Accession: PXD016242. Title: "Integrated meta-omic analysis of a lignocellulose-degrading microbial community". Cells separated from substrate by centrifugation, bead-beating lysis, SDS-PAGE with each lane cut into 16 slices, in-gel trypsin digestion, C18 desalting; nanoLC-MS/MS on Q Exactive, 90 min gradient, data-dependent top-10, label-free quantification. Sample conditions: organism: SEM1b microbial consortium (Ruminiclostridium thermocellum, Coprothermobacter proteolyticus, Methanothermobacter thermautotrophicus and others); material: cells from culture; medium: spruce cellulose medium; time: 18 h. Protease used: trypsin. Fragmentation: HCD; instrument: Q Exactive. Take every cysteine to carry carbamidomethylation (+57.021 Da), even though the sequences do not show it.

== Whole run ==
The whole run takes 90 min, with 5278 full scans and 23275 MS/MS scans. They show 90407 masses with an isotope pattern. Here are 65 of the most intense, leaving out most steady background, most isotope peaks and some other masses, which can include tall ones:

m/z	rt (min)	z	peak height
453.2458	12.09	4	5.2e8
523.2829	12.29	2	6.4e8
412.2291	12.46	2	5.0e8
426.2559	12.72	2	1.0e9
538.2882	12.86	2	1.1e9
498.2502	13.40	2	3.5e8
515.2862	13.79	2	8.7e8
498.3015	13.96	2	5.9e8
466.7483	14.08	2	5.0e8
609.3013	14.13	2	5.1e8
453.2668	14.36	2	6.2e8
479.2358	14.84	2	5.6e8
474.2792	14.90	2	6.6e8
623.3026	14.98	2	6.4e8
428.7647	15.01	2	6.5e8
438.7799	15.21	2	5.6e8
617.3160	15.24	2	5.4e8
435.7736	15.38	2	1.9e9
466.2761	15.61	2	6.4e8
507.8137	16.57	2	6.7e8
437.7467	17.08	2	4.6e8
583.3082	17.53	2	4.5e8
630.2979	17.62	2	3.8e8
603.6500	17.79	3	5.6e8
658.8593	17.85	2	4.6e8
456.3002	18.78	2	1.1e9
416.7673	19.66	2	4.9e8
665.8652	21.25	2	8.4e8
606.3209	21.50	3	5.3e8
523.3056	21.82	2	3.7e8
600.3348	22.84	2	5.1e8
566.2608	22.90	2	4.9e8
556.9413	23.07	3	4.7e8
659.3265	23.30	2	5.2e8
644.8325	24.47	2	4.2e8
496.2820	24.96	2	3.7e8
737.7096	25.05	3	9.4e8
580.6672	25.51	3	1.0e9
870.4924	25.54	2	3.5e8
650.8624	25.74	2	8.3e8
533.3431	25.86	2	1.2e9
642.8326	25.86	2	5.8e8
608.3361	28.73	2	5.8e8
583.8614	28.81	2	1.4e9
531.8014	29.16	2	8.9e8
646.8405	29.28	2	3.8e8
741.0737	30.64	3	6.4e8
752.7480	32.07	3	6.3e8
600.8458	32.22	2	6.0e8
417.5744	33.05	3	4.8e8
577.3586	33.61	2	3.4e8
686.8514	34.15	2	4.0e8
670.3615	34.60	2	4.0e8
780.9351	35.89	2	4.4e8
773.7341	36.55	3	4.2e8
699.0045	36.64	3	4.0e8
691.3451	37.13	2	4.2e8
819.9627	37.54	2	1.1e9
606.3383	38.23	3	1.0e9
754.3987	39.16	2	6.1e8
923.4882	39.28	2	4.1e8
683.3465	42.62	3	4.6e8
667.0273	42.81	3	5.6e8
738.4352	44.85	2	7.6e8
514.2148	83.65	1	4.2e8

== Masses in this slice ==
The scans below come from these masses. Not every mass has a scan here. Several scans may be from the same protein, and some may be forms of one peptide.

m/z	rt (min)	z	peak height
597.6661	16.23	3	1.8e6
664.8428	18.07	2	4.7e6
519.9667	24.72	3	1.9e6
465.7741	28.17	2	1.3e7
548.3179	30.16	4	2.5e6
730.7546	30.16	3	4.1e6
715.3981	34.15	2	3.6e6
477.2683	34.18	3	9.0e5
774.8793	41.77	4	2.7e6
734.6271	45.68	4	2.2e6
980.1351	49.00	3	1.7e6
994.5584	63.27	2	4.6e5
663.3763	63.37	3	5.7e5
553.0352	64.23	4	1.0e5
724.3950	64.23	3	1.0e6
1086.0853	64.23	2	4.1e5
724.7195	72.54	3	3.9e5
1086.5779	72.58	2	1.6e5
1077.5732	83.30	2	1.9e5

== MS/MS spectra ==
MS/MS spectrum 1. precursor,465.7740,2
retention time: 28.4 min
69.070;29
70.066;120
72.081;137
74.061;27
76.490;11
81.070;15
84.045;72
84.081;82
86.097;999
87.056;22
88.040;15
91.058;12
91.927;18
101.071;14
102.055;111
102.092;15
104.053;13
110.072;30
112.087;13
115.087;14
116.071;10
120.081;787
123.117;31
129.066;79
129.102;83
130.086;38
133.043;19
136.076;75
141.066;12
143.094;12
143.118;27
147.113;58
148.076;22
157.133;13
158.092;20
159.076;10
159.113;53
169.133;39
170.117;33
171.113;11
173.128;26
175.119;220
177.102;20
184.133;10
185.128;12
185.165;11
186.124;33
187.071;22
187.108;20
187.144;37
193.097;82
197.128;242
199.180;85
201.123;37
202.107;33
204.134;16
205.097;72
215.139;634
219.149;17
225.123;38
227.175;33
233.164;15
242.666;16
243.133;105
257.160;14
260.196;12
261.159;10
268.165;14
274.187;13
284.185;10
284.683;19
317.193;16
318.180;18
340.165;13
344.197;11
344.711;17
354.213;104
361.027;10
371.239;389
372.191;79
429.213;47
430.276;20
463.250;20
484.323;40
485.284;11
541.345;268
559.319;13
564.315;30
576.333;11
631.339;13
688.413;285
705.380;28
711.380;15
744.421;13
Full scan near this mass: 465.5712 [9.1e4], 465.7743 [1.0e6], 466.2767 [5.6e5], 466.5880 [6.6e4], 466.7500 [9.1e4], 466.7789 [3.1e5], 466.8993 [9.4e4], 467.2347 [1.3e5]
Best match: EIFGLPVR (confident, 99%)
Ions assigned: 70.066 [imm P]; 72.081 [imm V]; 84.045 [imm E-H2O]; 86.097 [imm L/I]; 102.055 [a1]; 112.087 [imm R-NH3]; 120.081 [imm F]; 143.118 [GL-CO internal]; 158.092 [y1-NH3]; 169.133 [PV-CO internal]; 171.113 [GL internal]; 175.119 [y1]; 177.102 [FG-CO internal]; 197.128 [PV internal]; 205.097 [FG internal]; 215.139 [a2]; 225.123 [b2-H2O]; 233.164 [IF-CO internal]; 242.666 [y4++]; 243.133 [b2]; 257.160 [y2-NH3]; 261.159 [IF internal]; 268.165 [GLP internal]; 274.187 [y2]; 318.180 [IFG internal]; 344.711 [y6++]; 354.213 [y3-NH3]; 371.239 [y3]; 372.191 [b3-H2O]; 429.213 [b4-H2O]; 484.323 [y4]; 541.345 [y5]; 688.413 [y6]

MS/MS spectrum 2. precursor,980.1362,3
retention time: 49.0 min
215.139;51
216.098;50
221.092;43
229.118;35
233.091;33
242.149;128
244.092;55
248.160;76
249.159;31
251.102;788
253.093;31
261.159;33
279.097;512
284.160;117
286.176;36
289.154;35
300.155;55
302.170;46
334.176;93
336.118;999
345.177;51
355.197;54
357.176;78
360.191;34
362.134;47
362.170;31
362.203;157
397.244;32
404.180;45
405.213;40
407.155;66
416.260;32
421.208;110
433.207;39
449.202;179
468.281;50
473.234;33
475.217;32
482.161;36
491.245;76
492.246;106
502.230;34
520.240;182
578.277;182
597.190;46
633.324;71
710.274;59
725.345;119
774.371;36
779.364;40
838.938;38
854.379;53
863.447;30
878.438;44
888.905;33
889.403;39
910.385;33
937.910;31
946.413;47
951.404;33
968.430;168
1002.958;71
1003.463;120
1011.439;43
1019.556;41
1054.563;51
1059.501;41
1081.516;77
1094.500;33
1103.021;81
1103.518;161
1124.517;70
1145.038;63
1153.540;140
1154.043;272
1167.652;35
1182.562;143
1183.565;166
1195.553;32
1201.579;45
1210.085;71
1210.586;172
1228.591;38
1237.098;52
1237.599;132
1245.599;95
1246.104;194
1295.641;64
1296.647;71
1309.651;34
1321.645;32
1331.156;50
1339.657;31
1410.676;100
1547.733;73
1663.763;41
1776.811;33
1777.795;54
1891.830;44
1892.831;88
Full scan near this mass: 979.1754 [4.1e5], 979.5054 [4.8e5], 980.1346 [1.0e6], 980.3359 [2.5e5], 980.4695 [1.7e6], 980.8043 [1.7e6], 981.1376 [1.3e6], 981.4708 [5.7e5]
Best match: DYGLALTSLIDNDHDITINEFSENTK (confident, 99%)
Ions assigned: 215.139 [LT internal]; 216.098 [NT internal]; 221.092 [YG internal]; 229.118 [ID internal]; 242.149 [GLA internal]; 244.092 [NE internal]; 248.160 [y2]; 251.102 [a2]; 253.093 [DH internal]; 279.097 [b2]; 284.160 [LTS-H2O internal]; 286.176 [ALT internal]; 302.170 [LTS internal]; 334.176 [YGL internal]; 336.118 [b3]; 345.177 [y3-NH3]; 357.176 [INE internal]; 362.203 [y3]; 405.213 [YGLA internal]; 421.208 [a4]; 449.202 [b4]; 473.234 [y4-H2O]; 482.161 [DNDH internal]; 491.245 [y4]; 492.246 [a5]; 502.230 [b5-H2O]; 520.240 [b5]; 578.277 [y5]; 633.324 [b6]; 725.345 [y6]; 774.371 [y13++]; 888.905 [y15++]; 889.403 [y15++ isotope]; 937.910 [y16-NH3++]; 946.413 [y16++]; 951.404 [y8-NH3]; 968.430 [y8]; 1002.958 [y17++]; 1003.463 [y17++ isotope]; 1059.501 [y18++]; 1081.516 [y9]; 1094.500 [y19-NH3++]; 1103.021 [y19++]; 1103.518 [y19++ isotope]; 1145.038 [y20-NH3++]; 1153.540 [y20++]; 1154.043 [y20++ isotope]; 1182.562 [y10]; 1183.565 [y10 isotope]; 1201.579 [y21-NH3++]; 1210.085 [y21++]; 1210.586 [y21++ isotope]; 1237.098 [y22-NH3++]; 1237.599 [y22-NH3++ isotope]; 1245.599 [y22++]; 1246.104 [y22++ isotope]; 1295.641 [y11]; 1296.647 [y11 isotope]; 1321.645 [y24-H2O++]; 1410.676 [y12]; 1547.733 [y13]; 1776.811 [y15]; 1891.830 [y16]; 1892.831 [y16 isotope]

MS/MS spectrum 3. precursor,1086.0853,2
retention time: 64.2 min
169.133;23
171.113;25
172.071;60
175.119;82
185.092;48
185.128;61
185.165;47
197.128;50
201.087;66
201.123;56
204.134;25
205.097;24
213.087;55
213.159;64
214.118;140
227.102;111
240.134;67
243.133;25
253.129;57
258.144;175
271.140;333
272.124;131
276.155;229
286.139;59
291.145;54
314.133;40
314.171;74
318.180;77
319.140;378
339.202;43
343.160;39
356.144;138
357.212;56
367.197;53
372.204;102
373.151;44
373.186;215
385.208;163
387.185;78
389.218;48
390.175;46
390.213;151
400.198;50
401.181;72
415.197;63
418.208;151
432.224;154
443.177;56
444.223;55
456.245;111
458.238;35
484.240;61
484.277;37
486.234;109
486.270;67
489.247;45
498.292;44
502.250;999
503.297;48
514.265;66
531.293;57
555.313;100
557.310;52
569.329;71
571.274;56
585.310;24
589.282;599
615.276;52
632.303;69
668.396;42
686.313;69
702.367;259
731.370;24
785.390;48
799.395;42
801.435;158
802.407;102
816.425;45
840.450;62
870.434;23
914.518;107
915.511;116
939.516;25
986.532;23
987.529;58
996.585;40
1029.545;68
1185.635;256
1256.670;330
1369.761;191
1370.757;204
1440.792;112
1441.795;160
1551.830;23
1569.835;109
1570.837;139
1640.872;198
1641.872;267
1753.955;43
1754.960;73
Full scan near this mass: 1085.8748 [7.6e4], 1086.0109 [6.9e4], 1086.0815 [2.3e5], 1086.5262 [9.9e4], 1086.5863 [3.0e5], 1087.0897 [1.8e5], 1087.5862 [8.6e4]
Best match: VNGFIAEALAVGDLVLSPEEK (confident, 98%)
Ions assigned: 171.113 [AV internal]; 172.071 [NG internal]; 185.092 [SP internal]; 185.128 [IA internal]; 185.165 [LV-CO internal]; 201.087 [AE internal]; 201.123 [LS internal]; 205.097 [GF internal]; 213.159 [LV internal]; 214.118 [b2]; 227.102 [PE internal]; 253.129 [b3-H2O]; 258.144 [y2-H2O]; 271.140 [b3]; 272.124 [AEA internal]; 276.155 [y2]; 286.139 [GDL internal]; 314.133 [SPE internal]; 314.171 [IAE internal]; 318.180 [GFI internal]; 319.140 [NGF internal]; 343.160 [AVGD internal]; 356.144 [PEE internal]; 385.208 [IAEA internal]; 387.185 [y3-H2O]; 389.218 [GFIA internal]; 390.213 [a4]; 400.198 [b4-H2O]; 401.181 [b4-NH3]; 418.208 [b4]; 432.224 [NGFI internal]; 443.177 [SPEE internal]; 484.240 [y4-H2O]; 502.250 [y4]; 503.297 [a5]; 514.265 [b5-NH3]; 531.293 [b5]; 571.274 [y5-H2O]; 589.282 [y5]; 702.367 [y6]; 731.370 [b7]; 801.435 [y7]; 802.407 [b8]; 914.518 [y8]; 986.532 [b10]; 1029.545 [y9]; 1185.635 [y11]; 1256.670 [y12]; 1369.761 [y13]; 1370.757 [y13 isotope]; 1440.792 [y14]; 1441.795 [y14 isotope]; 1551.830 [y15-H2O]; 1569.835 [y15]; 1570.837 [y15 isotope]; 1640.872 [y16]; 1641.872 [y16 isotope]; 1753.955 [y17]; 1754.960 [y17 isotope]

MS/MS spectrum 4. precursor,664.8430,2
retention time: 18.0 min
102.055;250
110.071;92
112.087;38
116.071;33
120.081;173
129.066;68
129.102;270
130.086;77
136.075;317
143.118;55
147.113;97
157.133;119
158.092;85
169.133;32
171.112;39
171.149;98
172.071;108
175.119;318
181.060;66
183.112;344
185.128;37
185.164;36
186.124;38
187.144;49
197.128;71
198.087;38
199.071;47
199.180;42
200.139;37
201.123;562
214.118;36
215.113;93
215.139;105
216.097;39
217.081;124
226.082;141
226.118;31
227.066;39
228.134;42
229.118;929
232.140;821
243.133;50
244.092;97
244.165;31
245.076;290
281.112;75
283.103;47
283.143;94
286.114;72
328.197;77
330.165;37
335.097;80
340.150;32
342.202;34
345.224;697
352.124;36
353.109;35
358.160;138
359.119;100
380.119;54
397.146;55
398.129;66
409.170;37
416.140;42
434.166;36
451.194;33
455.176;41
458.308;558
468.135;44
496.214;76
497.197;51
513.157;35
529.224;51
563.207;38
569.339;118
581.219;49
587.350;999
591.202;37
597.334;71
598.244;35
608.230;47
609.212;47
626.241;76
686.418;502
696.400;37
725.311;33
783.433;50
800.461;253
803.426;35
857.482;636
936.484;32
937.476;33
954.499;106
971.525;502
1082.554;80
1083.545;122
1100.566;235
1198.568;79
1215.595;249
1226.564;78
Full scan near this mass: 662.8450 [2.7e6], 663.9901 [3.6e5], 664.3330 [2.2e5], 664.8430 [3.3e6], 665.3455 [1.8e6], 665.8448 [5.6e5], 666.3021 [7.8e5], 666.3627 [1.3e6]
Best match: LDENGNVEILGR (confident, 99%)
Ions assigned: 102.055 [imm E]; 112.087 [imm R-NH3]; 143.118 [LG-CO internal]; 158.092 [y1-NH3]; 171.112 [LG internal]; 172.071 [NG internal]; 175.119 [y1]; 186.124 [NV-CO internal]; 201.123 [a2]; 214.118 [NV internal]; 215.113 [y2-NH3]; 215.139 [EI-CO internal]; 216.097 [EN-CO internal]; 217.081 [DE-CO internal]; 226.082 [EN-H2O internal]; 227.066 [DE-H2O internal]; 229.118 [b2]; 232.140 [y2]; 243.133 [EI internal]; 244.092 [EN internal]; 245.076 [DE internal]; 286.114 [NGN internal]; 328.197 [y3-NH3]; 330.165 [a3]; 340.150 [b3-H2O]; 342.202 [VEI internal]; 345.224 [y3]; 358.160 [b3]; 359.119 [DEN internal]; 416.140 [DENG internal]; 455.176 [b4-NH3]; 458.308 [y4]; 529.224 [b5]; 569.339 [y5-H2O]; 587.350 [y5]; 626.241 [b6-NH3]; 686.418 [y6]; 725.311 [b7-NH3]; 783.433 [y7-NH3]; 800.461 [y7]; 857.482 [y8]; 954.499 [y9-NH3]; 971.525 [y9]; 1082.554 [y10-H2O]; 1083.545 [y10-NH3]; 1100.566 [y10]; 1198.568 [y11-NH3]; 1215.595 [y11]

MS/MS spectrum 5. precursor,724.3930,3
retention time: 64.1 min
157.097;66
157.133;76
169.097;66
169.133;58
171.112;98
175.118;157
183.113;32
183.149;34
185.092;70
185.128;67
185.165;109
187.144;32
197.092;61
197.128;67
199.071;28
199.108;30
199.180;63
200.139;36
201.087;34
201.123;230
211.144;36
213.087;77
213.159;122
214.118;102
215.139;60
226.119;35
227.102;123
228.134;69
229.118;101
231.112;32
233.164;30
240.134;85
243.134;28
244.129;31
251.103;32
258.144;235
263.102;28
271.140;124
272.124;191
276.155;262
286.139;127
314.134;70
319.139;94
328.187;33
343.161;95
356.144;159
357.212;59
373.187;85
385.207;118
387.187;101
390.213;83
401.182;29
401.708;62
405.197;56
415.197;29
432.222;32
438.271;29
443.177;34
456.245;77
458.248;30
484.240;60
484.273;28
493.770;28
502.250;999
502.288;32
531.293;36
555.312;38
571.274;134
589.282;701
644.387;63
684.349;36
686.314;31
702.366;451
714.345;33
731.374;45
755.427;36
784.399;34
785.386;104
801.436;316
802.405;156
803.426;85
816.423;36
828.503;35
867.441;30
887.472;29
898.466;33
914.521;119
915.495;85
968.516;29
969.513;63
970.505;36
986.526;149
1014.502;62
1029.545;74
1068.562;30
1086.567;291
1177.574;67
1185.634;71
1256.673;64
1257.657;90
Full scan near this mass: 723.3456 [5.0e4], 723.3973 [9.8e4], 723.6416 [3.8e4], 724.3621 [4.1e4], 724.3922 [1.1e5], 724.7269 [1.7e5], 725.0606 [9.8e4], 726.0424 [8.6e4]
The same neutral mass as scan 3, in a different charge state and at about the same time. Shared peaks include scan 3's y4, y5, y6, y7, y8, y9, y11 and y12.
Best match: VNGFIAEALAVGDLVLSPEEK (confident, 99%)
Ions assigned: 157.097 [VG internal]; 157.133 [IA-CO internal]; 171.112 [AV internal]; 183.113 [LS-H2O internal]; 185.092 [SP internal]; 185.128 [IA internal]; 185.165 [LV-CO internal]; 197.092 [b2-NH3]; 199.108 [PE-CO internal]; 201.087 [AE internal]; 201.123 [LS internal]; 213.159 [LV internal]; 214.118 [b2]; 227.102 [PE internal]; 228.134 [AVG internal]; 229.118 [DL internal]; 258.144 [y2-H2O]; 271.140 [b3]; 272.124 [AEA internal]; 276.155 [y2]; 286.139 [y5-H2O++]; 314.134 [SPE internal]; 319.139 [NGF internal]; 328.187 [DLV internal]; 343.161 [AVGD internal]; 356.144 [PEE internal]; 385.207 [IAEA internal]; 387.187 [y3-H2O]; 401.182 [b4-NH3]; 405.197 [y3]; 432.222 [NGFI internal]; 443.177 [SPEE internal]; 484.240 [y4-H2O]; 502.250 [y4]; 531.293 [b5]; 571.274 [y5-H2O]; 589.282 [y5]; 684.349 [y6-H2O]; 702.366 [y6]; 714.345 [b7-NH3]; 731.374 [b7]; 784.399 [b8-H2O]; 785.386 [b8-NH3]; 801.436 [y7]; 802.405 [b8]; 898.466 [b9-NH3]; 914.521 [y8]; 915.495 [b9]; 968.516 [b10-H2O]; 969.513 [b10-NH3]; 986.526 [b10]; 1029.545 [y9]; 1068.562 [b11-NH3]; 1086.567 [y10]; 1185.634 [y11]; 1256.673 [y12]; 1257.657 [b13]

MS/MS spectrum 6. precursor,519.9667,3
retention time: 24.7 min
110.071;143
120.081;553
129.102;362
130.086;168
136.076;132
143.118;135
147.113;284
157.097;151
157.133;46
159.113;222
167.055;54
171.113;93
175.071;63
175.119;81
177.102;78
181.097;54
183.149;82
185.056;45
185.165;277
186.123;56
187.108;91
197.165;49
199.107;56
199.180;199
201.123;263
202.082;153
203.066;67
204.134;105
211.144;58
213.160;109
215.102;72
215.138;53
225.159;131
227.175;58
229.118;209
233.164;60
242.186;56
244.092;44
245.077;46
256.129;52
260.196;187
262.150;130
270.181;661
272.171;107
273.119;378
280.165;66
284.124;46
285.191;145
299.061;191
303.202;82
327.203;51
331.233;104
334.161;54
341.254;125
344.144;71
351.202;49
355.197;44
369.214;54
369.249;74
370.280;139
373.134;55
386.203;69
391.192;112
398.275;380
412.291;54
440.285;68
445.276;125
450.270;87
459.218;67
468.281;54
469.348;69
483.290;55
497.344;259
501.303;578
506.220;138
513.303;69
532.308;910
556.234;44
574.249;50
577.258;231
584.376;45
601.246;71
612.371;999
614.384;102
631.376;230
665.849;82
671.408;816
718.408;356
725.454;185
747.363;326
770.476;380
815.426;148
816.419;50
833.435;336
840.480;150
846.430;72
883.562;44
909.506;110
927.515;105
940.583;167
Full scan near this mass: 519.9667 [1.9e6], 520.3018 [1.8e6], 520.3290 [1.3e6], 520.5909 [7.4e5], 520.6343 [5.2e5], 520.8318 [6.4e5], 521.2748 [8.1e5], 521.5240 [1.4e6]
Best match: KGVIVDIDSVSNALK (confident, 99%)
Ions assigned: 129.102 [y1-H2O]; 130.086 [y1-NH3]; 147.113 [y1]; 186.123 [b2]; 242.186 [y2-H2O]; 260.196 [y2]; 273.119 [SNA internal]; 285.191 [b3]; 331.233 [y3]; 344.144 [DID internal]; 370.280 [a4]; 386.203 [SNAL internal]; 398.275 [b4]; 445.276 [y4]; 469.348 [a5]; 497.344 [b5]; 532.308 [y5]; 584.376 [a6]; 612.371 [b6]; 631.376 [y6]; 718.408 [y7]; 725.454 [b7]; 815.426 [y8-H2O]; 833.435 [y8]; 840.480 [b8]; 909.506 [b9-H2O]; 927.515 [b9]
Likely co-fragmented peptide: VGLVGLPTVGK (2+, m/z 520.33): 157.097 [b2]; 204.134 [y2]; 270.181 [b3]; 303.202 [y3]; 369.249 [b4]; 501.303 [y5]; 614.384 [y6]; 671.408 [y7]; 770.476 [y8]; 883.562 [y9]; 940.583 [y10]

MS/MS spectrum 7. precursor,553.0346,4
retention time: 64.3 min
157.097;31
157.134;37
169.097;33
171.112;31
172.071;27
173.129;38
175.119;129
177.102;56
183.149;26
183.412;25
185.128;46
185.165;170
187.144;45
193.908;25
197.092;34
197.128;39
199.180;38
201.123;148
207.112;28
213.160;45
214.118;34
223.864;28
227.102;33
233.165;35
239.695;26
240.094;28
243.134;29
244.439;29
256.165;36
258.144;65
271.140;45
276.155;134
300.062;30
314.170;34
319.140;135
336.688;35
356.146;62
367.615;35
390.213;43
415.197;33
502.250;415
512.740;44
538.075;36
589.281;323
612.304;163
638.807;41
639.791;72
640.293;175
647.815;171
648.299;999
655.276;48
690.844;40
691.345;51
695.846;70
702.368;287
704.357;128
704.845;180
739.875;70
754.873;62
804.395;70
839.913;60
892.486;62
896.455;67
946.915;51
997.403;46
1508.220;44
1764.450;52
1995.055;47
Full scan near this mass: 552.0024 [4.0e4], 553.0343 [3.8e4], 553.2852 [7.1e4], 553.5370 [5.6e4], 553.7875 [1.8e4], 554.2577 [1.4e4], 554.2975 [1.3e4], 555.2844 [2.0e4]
Compared with scan 5, this peptide measures about 37.95 Da heavier. Shared peaks include that scan's b2, b3, y2, y4, y5 and y6.
Best match: VNGFIAEALAVGDLVLSPEEK plus a potassium ion in place of a proton (+37.956 Da), site not determined (fairly confident, 90%)
Ions assigned: 197.092 [b2-NH3]; 214.118 [b2]; 256.165 [ALA internal]; 258.144 [y2-H2O]; 271.140 [b3]; 276.155 [y2]; 314.170 [IAE internal]; 319.140 [NGF internal]; 356.146 [PEE internal]; 502.250 [y4]; 589.281 [y5]; 612.304 [y11++]; 638.807 [y12-H2O++]; 647.815 [y12++]; 695.846 [y13-NH3++]; 702.368 [y6]; 704.357 [y13++]; 739.875 [y14++]; 804.395 [y15++]; 839.913 [y16++]; 896.455 [y17++]

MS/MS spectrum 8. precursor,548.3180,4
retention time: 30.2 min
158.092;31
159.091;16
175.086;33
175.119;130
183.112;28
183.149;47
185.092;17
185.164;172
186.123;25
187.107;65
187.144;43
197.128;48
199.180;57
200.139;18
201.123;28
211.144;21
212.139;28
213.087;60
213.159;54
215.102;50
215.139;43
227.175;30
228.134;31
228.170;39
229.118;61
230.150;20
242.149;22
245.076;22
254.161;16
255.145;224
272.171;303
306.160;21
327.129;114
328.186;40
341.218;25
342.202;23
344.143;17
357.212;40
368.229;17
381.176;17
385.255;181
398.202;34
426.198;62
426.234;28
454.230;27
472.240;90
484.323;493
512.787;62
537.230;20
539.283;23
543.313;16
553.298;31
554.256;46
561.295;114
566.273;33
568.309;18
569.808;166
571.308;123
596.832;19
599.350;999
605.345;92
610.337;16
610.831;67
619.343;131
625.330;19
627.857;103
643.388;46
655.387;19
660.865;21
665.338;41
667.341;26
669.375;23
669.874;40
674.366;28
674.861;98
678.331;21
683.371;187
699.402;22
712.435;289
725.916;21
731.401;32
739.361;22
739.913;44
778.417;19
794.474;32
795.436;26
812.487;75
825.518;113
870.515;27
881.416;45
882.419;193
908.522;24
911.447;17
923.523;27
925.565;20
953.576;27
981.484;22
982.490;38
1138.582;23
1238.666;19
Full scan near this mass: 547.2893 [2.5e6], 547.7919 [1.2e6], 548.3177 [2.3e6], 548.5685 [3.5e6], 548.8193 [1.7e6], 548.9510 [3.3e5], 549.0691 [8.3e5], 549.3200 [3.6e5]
Best match: KVEDVKLPDNVQIIDVIPR (confident, 99%)
Ions assigned: 158.092 [y1-NH3]; 175.119 [y1]; 185.092 [PD-CO internal]; 185.164 [VI-CO internal]; 187.107 [DV-CO internal]; 199.180 [II-CO internal]; 200.139 [VQ-CO internal]; 201.123 [VE-CO internal]; 211.144 [b2-NH3]; 213.087 [PD internal]; 213.159 [VI internal]; 215.102 [DV internal]; 227.175 [II internal]; 228.134 [VQ internal]; 228.170 [b2]; 229.118 [VE internal]; 242.149 [QI internal]; 245.076 [ED internal]; 254.161 [y2-H2O]; 255.145 [y2-NH3]; 272.171 [y2]; 327.129 [PDN internal]; 328.186 [IDV internal]; 341.218 [VQI internal]; 342.202 [IID internal]; 344.143 [VED internal]; 357.212 [b3]; 368.229 [y3-NH3]; 385.255 [y3]; 426.198 [PDNV internal]; 454.230 [b4-H2O]; 472.240 [b4]; 484.323 [y4]; 512.787 [b9++]; 543.313 [a5]; 553.298 [b5-H2O]; 554.256 [PDNVQ internal]; 561.295 [b10-NH3++]; 569.808 [b10++]; 571.308 [b5]; 599.350 [y5]; 610.337 [b11-H2O++]; 610.831 [b11-NH3++]; 619.343 [b11++]; 667.341 [PDNVQI internal]; 674.366 [b12-H2O++]; 674.861 [b12-NH3++]; 683.371 [b12++]; 699.402 [b6]; 712.435 [y6]; 731.401 [b13-NH3++]; 739.913 [b13++]; 794.474 [b7-H2O]; 812.487 [b7]; 825.518 [y7]; 908.522 [y16-H2O++]; 953.576 [y8]

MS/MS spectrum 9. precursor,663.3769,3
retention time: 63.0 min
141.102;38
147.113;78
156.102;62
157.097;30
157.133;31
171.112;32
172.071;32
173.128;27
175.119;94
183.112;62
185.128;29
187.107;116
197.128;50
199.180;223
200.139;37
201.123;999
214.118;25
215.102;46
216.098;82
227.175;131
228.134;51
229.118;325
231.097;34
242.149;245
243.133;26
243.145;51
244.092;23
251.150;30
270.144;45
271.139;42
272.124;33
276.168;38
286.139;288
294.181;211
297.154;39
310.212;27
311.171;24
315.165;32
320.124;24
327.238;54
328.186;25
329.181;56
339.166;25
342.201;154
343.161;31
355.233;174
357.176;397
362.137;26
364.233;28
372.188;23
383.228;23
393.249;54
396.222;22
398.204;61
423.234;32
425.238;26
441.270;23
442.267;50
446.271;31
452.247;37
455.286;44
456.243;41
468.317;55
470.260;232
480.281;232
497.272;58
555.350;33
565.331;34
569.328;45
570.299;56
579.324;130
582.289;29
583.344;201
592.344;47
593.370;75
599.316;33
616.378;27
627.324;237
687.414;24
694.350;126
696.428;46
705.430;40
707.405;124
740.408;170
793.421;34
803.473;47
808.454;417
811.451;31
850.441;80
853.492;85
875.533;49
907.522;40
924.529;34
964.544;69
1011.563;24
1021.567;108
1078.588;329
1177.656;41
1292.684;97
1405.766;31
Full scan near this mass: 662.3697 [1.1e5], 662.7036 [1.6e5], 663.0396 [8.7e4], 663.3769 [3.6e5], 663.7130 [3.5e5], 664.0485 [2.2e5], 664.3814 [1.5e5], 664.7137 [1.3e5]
Best match: DIGAILIDVGGGVTNISVFK (confident, 99%)
Ions assigned: 147.113 [y1]; 157.097 [VG internal]; 157.133 [AI-CO internal]; 171.112 [IG internal]; 172.071 [GGG internal]; 185.128 [AI internal]; 187.107 [SV internal]; 197.128 [y3++]; 199.180 [IL-CO internal]; 200.139 [NI-CO internal]; 201.123 [a2]; 214.118 [VGG internal]; 215.102 [DV internal]; 216.098 [TN internal]; 227.175 [IL internal]; 228.134 [NI internal]; 229.118 [b2]; 242.149 [IGA internal]; 271.139 [VGGG internal]; 272.124 [DVG internal]; 276.168 [y2-H2O]; 286.139 [b3]; 294.181 [y2]; 297.154 [VTN-H2O internal]; 315.165 [VTN internal]; 328.186 [IDV internal]; 329.181 [a4]; 339.166 [b4-H2O]; 355.233 [IGAI internal]; 357.176 [b4]; 372.188 [GVTN internal]; 393.249 [y3]; 396.222 [y7-NH3++]; 441.270 [LIDV internal]; 442.267 [a5]; 452.247 [b5-H2O]; 470.260 [b5]; 480.281 [y4]; 555.350 [a6]; 565.331 [b6-H2O]; 583.344 [b6]; 593.370 [y5]; 696.428 [b7]; 707.405 [y6]; 808.454 [y7]; 811.451 [b8]; 907.522 [y8]; 964.544 [y9]; 1021.567 [y10]; 1078.588 [y11]; 1177.656 [y12]; 1292.684 [y13]; 1405.766 [y14]
Likely co-fragmented peptide: DIILHIIGM(ox)IGVDGALYR (3+, m/z 662.37): 175.119 [y1]; 342.201 [b3]; 455.286 [b4]; 579.324 [y5]; 592.344 [b5]; 694.350 [y6]; 705.430 [b6]; 793.421 [y7]; 850.441 [y8]; 875.533 [b8]

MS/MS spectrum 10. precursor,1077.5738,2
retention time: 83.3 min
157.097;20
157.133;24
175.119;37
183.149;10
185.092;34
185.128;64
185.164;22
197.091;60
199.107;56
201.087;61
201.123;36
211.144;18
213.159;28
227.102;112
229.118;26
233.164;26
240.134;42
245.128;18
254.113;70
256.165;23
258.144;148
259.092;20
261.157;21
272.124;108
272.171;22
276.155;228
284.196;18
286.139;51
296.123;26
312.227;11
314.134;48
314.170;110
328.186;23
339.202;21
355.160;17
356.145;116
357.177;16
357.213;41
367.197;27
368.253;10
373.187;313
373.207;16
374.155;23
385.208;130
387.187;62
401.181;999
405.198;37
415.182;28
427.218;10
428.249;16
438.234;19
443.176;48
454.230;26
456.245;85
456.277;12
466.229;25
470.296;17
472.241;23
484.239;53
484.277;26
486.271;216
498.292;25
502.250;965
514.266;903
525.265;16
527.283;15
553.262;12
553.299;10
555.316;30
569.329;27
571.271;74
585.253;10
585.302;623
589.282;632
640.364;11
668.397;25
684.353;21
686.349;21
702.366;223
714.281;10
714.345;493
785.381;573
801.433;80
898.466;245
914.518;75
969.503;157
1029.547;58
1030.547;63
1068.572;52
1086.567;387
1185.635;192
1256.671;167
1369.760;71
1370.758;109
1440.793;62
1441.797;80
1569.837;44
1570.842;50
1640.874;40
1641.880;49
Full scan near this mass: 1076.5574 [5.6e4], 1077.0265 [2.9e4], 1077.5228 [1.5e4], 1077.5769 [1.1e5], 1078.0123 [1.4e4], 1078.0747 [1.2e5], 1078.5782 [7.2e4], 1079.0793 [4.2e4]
Relative to scan 3, this peptide measures about 17.02 Da lighter. Recurring here: that scan's y8, y9, y11, y12, y13, y14, y15 and y16. Moved by the same mass: that scan's b2 to 197.091, b3 to 254.113, b4 to 401.181, b5 to 514.266, b7 to 714.345.
Best match: VN(-nh3)GFIAEALAVGDLVLSPEEK (leaning, 75%)
Ions assigned: 157.097 [VG internal]; 157.133 [IA-CO internal]; 185.092 [SP internal]; 185.128 [IA internal]; 185.164 [LV-CO internal]; 197.091 [b2]; 199.107 [PE-CO internal]; 201.087 [AE internal]; 201.123 [LS internal]; 213.159 [LV internal]; 227.102 [PE internal]; 229.118 [DL internal]; 233.164 [FI-CO internal]; 254.113 [b3]; 256.165 [ALA internal]; 258.144 [y2-H2O]; 259.092 [EE internal]; 261.157 [FI internal]; 272.124 [AEA internal]; 276.155 [y2]; 284.196 [LAV internal]; 286.139 [GDL internal]; 296.123 [SPE-H2O internal]; 314.134 [SPE internal]; 314.170 [IAE internal]; 328.186 [DLV internal]; 356.145 [PEE internal]; 373.187 [a4]; 385.208 [IAEA internal]; 387.187 [y3-H2O]; 401.181 [b4]; 405.198 [y3]; 427.218 [LSPE internal]; 443.176 [SPEE internal]; 484.239 [y4-H2O]; 486.271 [a5]; 502.250 [y4]; 514.266 [b5]; 571.271 [y5-H2O]; 585.302 [b6]; 589.282 [y5]; 684.353 [y6-H2O]; 686.349 [a7]; 702.366 [y6]; 714.345 [b7]; 785.381 [b8]; 801.433 [y7]; 898.466 [b9]; 914.518 [y8]; 969.503 [b10]; 1029.547 [y9]; 1030.547 [y9 isotope]; 1068.572 [b11]; 1086.567 [y10]; 1185.635 [y11]; 1256.671 [y12]; 1369.760 [y13]; 1370.758 [y13 isotope]; 1440.793 [y14]; 1441.797 [y14 isotope]; 1569.837 [y15]; 1570.842 [y15 isotope]; 1640.874 [y16]; 1641.880 [y16 isotope]

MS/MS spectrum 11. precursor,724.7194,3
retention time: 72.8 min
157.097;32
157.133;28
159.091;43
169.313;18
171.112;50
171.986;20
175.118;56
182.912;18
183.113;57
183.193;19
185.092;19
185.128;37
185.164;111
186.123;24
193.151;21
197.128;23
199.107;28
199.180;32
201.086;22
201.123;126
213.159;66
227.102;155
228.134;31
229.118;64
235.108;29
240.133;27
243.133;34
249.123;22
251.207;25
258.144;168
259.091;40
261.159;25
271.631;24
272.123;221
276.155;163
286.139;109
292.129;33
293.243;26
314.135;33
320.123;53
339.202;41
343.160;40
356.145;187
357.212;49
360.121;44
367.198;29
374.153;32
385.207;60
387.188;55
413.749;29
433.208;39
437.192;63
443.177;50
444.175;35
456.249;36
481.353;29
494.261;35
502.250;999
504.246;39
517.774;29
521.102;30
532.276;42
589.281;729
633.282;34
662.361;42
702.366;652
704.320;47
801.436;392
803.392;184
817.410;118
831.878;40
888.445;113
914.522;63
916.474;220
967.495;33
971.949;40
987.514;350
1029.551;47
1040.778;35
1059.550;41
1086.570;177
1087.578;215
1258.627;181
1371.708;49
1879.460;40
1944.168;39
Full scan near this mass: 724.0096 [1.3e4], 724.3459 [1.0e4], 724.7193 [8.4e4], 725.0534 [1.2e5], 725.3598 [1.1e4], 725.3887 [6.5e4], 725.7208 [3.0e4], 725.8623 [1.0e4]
Relative to scan 5, this peptide measures about 0.98 Da heavier. Recurring here: that scan's y2, y4, y5, y6, y7, y8 and y9. Moved by the same mass: that scan's b3 to 272.123, b5 to 532.276, b8 to 803.392, b9 to 916.474, b10 to 987.514.
Best match: VN(deam)GFIAEALAVGDLVLSPEEK (fairly confident, 95%)
Ions assigned: 157.097 [VG internal]; 157.133 [IA-CO internal]; 171.112 [AV internal]; 183.113 [LS-H2O internal]; 185.092 [SP internal]; 185.128 [IA internal]; 185.164 [LV-CO internal]; 199.107 [PE-CO internal]; 201.086 [AE internal]; 201.123 [LS internal]; 213.159 [LV internal]; 227.102 [PE internal]; 228.134 [AVG internal]; 229.118 [DL internal]; 258.144 [y2-H2O]; 259.091 [EE internal]; 261.159 [FI internal]; 272.123 [b3]; 276.155 [y2]; 286.139 [y5-H2O++]; 314.135 [SPE internal]; 320.123 [N(deam)GF internal]; 343.160 [AVGD internal]; 356.145 [PEE internal]; 385.207 [IAEA internal]; 387.188 [y3-H2O]; 433.208 [N(deam)GFI internal]; 443.177 [SPEE internal]; 502.250 [y4]; 532.276 [b5]; 589.281 [y5]; 702.366 [y6]; 801.436 [y7]; 803.392 [b8]; 914.522 [y8]; 916.474 [b9]; 987.514 [b10]; 1029.551 [y9]; 1086.570 [b11]; 1087.578 [b11 isotope]; 1258.627 [b13]; 1371.708 [b14]

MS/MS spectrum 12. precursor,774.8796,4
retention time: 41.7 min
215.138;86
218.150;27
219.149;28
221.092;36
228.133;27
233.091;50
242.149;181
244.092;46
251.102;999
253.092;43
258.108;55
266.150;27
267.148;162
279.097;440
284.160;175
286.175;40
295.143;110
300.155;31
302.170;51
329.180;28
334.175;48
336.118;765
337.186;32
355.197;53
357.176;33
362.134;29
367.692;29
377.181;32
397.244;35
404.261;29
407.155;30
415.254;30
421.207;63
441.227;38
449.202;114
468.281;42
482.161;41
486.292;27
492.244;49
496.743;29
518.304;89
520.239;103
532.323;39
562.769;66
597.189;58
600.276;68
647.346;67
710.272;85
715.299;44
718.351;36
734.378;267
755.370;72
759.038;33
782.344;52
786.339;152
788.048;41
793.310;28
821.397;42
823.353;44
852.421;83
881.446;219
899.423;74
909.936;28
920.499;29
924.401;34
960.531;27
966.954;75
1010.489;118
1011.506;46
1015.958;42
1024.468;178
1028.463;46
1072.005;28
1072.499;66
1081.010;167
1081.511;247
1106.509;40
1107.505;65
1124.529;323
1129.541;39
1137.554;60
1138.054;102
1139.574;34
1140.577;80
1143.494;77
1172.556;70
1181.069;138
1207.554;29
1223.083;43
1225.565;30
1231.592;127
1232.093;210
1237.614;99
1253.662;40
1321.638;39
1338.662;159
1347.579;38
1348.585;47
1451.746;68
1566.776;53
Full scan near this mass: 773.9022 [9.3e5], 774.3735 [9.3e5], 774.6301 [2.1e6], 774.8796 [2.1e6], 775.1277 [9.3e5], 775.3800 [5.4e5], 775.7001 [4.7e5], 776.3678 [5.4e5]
Best match: DYGLALTSLIDNDHDITINEFSENTKR isolated at M+2 (confident, 99%)
Ions assigned: 215.138 [LT internal]; 221.092 [YG internal]; 228.133 [IN internal]; 242.149 [GLA internal]; 244.092 [NE internal]; 251.102 [a2]; 253.092 [DH internal]; 279.097 [b2]; 284.160 [LTS-H2O internal]; 286.175 [ALT internal]; 302.170 [LTS internal]; 329.180 [TIN internal]; 334.175 [YGL internal]; 336.118 [b3]; 357.176 [INE internal]; 367.692 [y6++]; 404.261 [y3]; 415.254 [LTSL internal]; 421.207 [a4]; 441.227 [y7++]; 449.202 [b4]; 482.161 [DNDH internal]; 492.244 [a5]; 496.743 [y8-H2O++]; 518.304 [y4]; 520.239 [b5]; 562.769 [y9++]; 647.346 [y5]; 734.378 [b7]; 821.397 [b8]; 852.421 [y14++]; 881.446 [y7]; 909.936 [y15++]; 966.954 [y16++]; 1010.489 [y8]; 1015.958 [y17-NH3++]; 1024.468 [y17++]; 1072.005 [y18-H2O++]; 1072.499 [y18-NH3++]; 1081.010 [y18++]; 1081.511 [y18++ isotope]; 1107.505 [y9-NH3]; 1124.529 [y9]; 1137.554 [y19++]; 1138.054 [y19++ isotope]; 1172.556 [b21-NH3++]; 1181.069 [b21++]; 1223.083 [y21-NH3++]; 1231.592 [y21++]; 1232.093 [y21++ isotope]; 1237.614 [y10]; 1321.638 [y11-NH3]; 1338.662 [y11]; 1451.746 [y12]; 1566.776 [y13]

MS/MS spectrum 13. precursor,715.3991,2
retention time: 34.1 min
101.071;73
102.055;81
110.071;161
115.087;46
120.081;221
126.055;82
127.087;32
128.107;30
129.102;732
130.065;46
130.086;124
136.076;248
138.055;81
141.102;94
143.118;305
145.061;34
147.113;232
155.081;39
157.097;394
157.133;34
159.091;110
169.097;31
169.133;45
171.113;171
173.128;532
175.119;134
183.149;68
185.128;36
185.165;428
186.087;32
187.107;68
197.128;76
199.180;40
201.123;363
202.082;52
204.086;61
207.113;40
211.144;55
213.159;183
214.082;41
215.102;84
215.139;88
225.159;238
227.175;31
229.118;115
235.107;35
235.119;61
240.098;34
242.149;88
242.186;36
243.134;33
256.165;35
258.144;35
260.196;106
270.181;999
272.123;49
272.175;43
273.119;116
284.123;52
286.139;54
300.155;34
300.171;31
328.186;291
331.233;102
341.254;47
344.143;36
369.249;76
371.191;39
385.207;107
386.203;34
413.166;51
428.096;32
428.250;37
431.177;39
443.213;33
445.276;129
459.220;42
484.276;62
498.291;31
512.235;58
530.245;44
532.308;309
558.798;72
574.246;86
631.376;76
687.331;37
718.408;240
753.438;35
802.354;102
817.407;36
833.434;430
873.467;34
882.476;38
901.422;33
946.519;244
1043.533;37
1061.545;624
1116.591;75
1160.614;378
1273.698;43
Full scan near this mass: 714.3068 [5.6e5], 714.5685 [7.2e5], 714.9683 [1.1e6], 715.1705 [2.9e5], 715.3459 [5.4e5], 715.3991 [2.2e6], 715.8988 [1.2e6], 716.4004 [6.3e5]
Against scan 6, the neutral mass is about 128.09 Da lighter. Shared peaks include scan 6's y1, y2, y3, y4, y5, y6, y7 and y8. Shifted by that mass: scan 6's b3 to 157.097 (b2 here), b4 to 270.181 (b3 here), b5 to 369.249 (b4 here), b6 to 484.276 (b5 here).
Best match: GVIVDIDSVSNALK (confident, 99%)
Ions assigned: 129.102 [a2]; 130.086 [y1-NH3]; 147.113 [y1]; 157.097 [b2]; 157.133 [AL-CO internal]; 169.097 [SV-H2O internal]; 185.128 [AL internal]; 185.165 [VI-CO internal]; 186.087 [NA internal]; 187.107 [SV internal]; 201.123 [DI-CO internal]; 202.082 [SN internal]; 213.159 [VI internal]; 215.102 [VD internal]; 229.118 [DI internal]; 242.186 [a3]; 260.196 [y2]; 270.181 [b3]; 273.119 [SNA internal]; 328.186 [IVD internal]; 331.233 [y3]; 341.254 [a4]; 344.143 [DID internal]; 369.249 [b4]; 386.203 [SNAL internal]; 428.250 [y4-NH3]; 431.177 [DIDS internal]; 443.213 [VDID internal]; 445.276 [y4]; 484.276 [b5]; 532.308 [y5]; 631.376 [y6]; 718.408 [y7]; 833.434 [y8]; 946.519 [y9]; 1043.533 [y10-H2O]; 1061.545 [y10]; 1160.614 [y11]; 1273.698 [y12]

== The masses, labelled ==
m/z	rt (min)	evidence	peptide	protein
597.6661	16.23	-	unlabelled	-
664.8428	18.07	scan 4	LDENGNVEILGR	ftsA
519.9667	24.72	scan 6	KGVIVDIDSVSNALK	ftsA
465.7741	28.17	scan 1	EIFGLPVR	ftsA
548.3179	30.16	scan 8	KVEDVKLPDNVQIIDVIPR	ftsA
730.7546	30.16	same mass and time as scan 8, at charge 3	KVEDVKLPDNVQIIDVIPR	ftsA
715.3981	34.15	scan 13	GVIVDIDSVSNALK	ftsA
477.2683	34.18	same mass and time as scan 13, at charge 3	GVIVDIDSVSNALK	ftsA
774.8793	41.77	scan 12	DYGLALTSLIDNDHDITINEFSENTKR isolated at M+2	ftsA
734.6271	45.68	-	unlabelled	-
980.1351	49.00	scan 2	DYGLALTSLIDNDHDITINEFSENTK	ftsA
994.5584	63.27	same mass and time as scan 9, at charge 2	DIGAILIDVGGGVTNISVFK	ftsA
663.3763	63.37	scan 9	DIGAILIDVGGGVTNISVFK	ftsA
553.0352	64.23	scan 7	VNGFIAEALAVGDLVLSPEEK, carrying a potassium ion in place of a proton (+37.956 Da) at an undetermined site	ftsA
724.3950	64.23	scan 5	VNGFIAEALAVGDLVLSPEEK	ftsA
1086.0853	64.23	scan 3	VNGFIAEALAVGDLVLSPEEK	ftsA
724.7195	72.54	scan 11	VN(deam)GFIAEALAVGDLVLSPEEK	ftsA
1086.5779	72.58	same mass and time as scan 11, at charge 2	VN(deam)GFIAEALAVGDLVLSPEEK	ftsA
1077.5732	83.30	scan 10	VN(-nh3)GFIAEALAVGDLVLSPEEK (uncertain)	ftsA, if the peptide is right

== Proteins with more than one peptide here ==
- Scans 1, 2, 3, 4, 5, 6, 7, 8, 9, 11, 12 and 13: 9 peptides of Cell division protein FtsA (ftsA, A3DCK3, Acetivibrio thermocellus). These scans cover residues 22-33, 43-57, 112-130, 179-219, 257-283 and 341-348 of its 413 residues. Scan 10 may belong here too.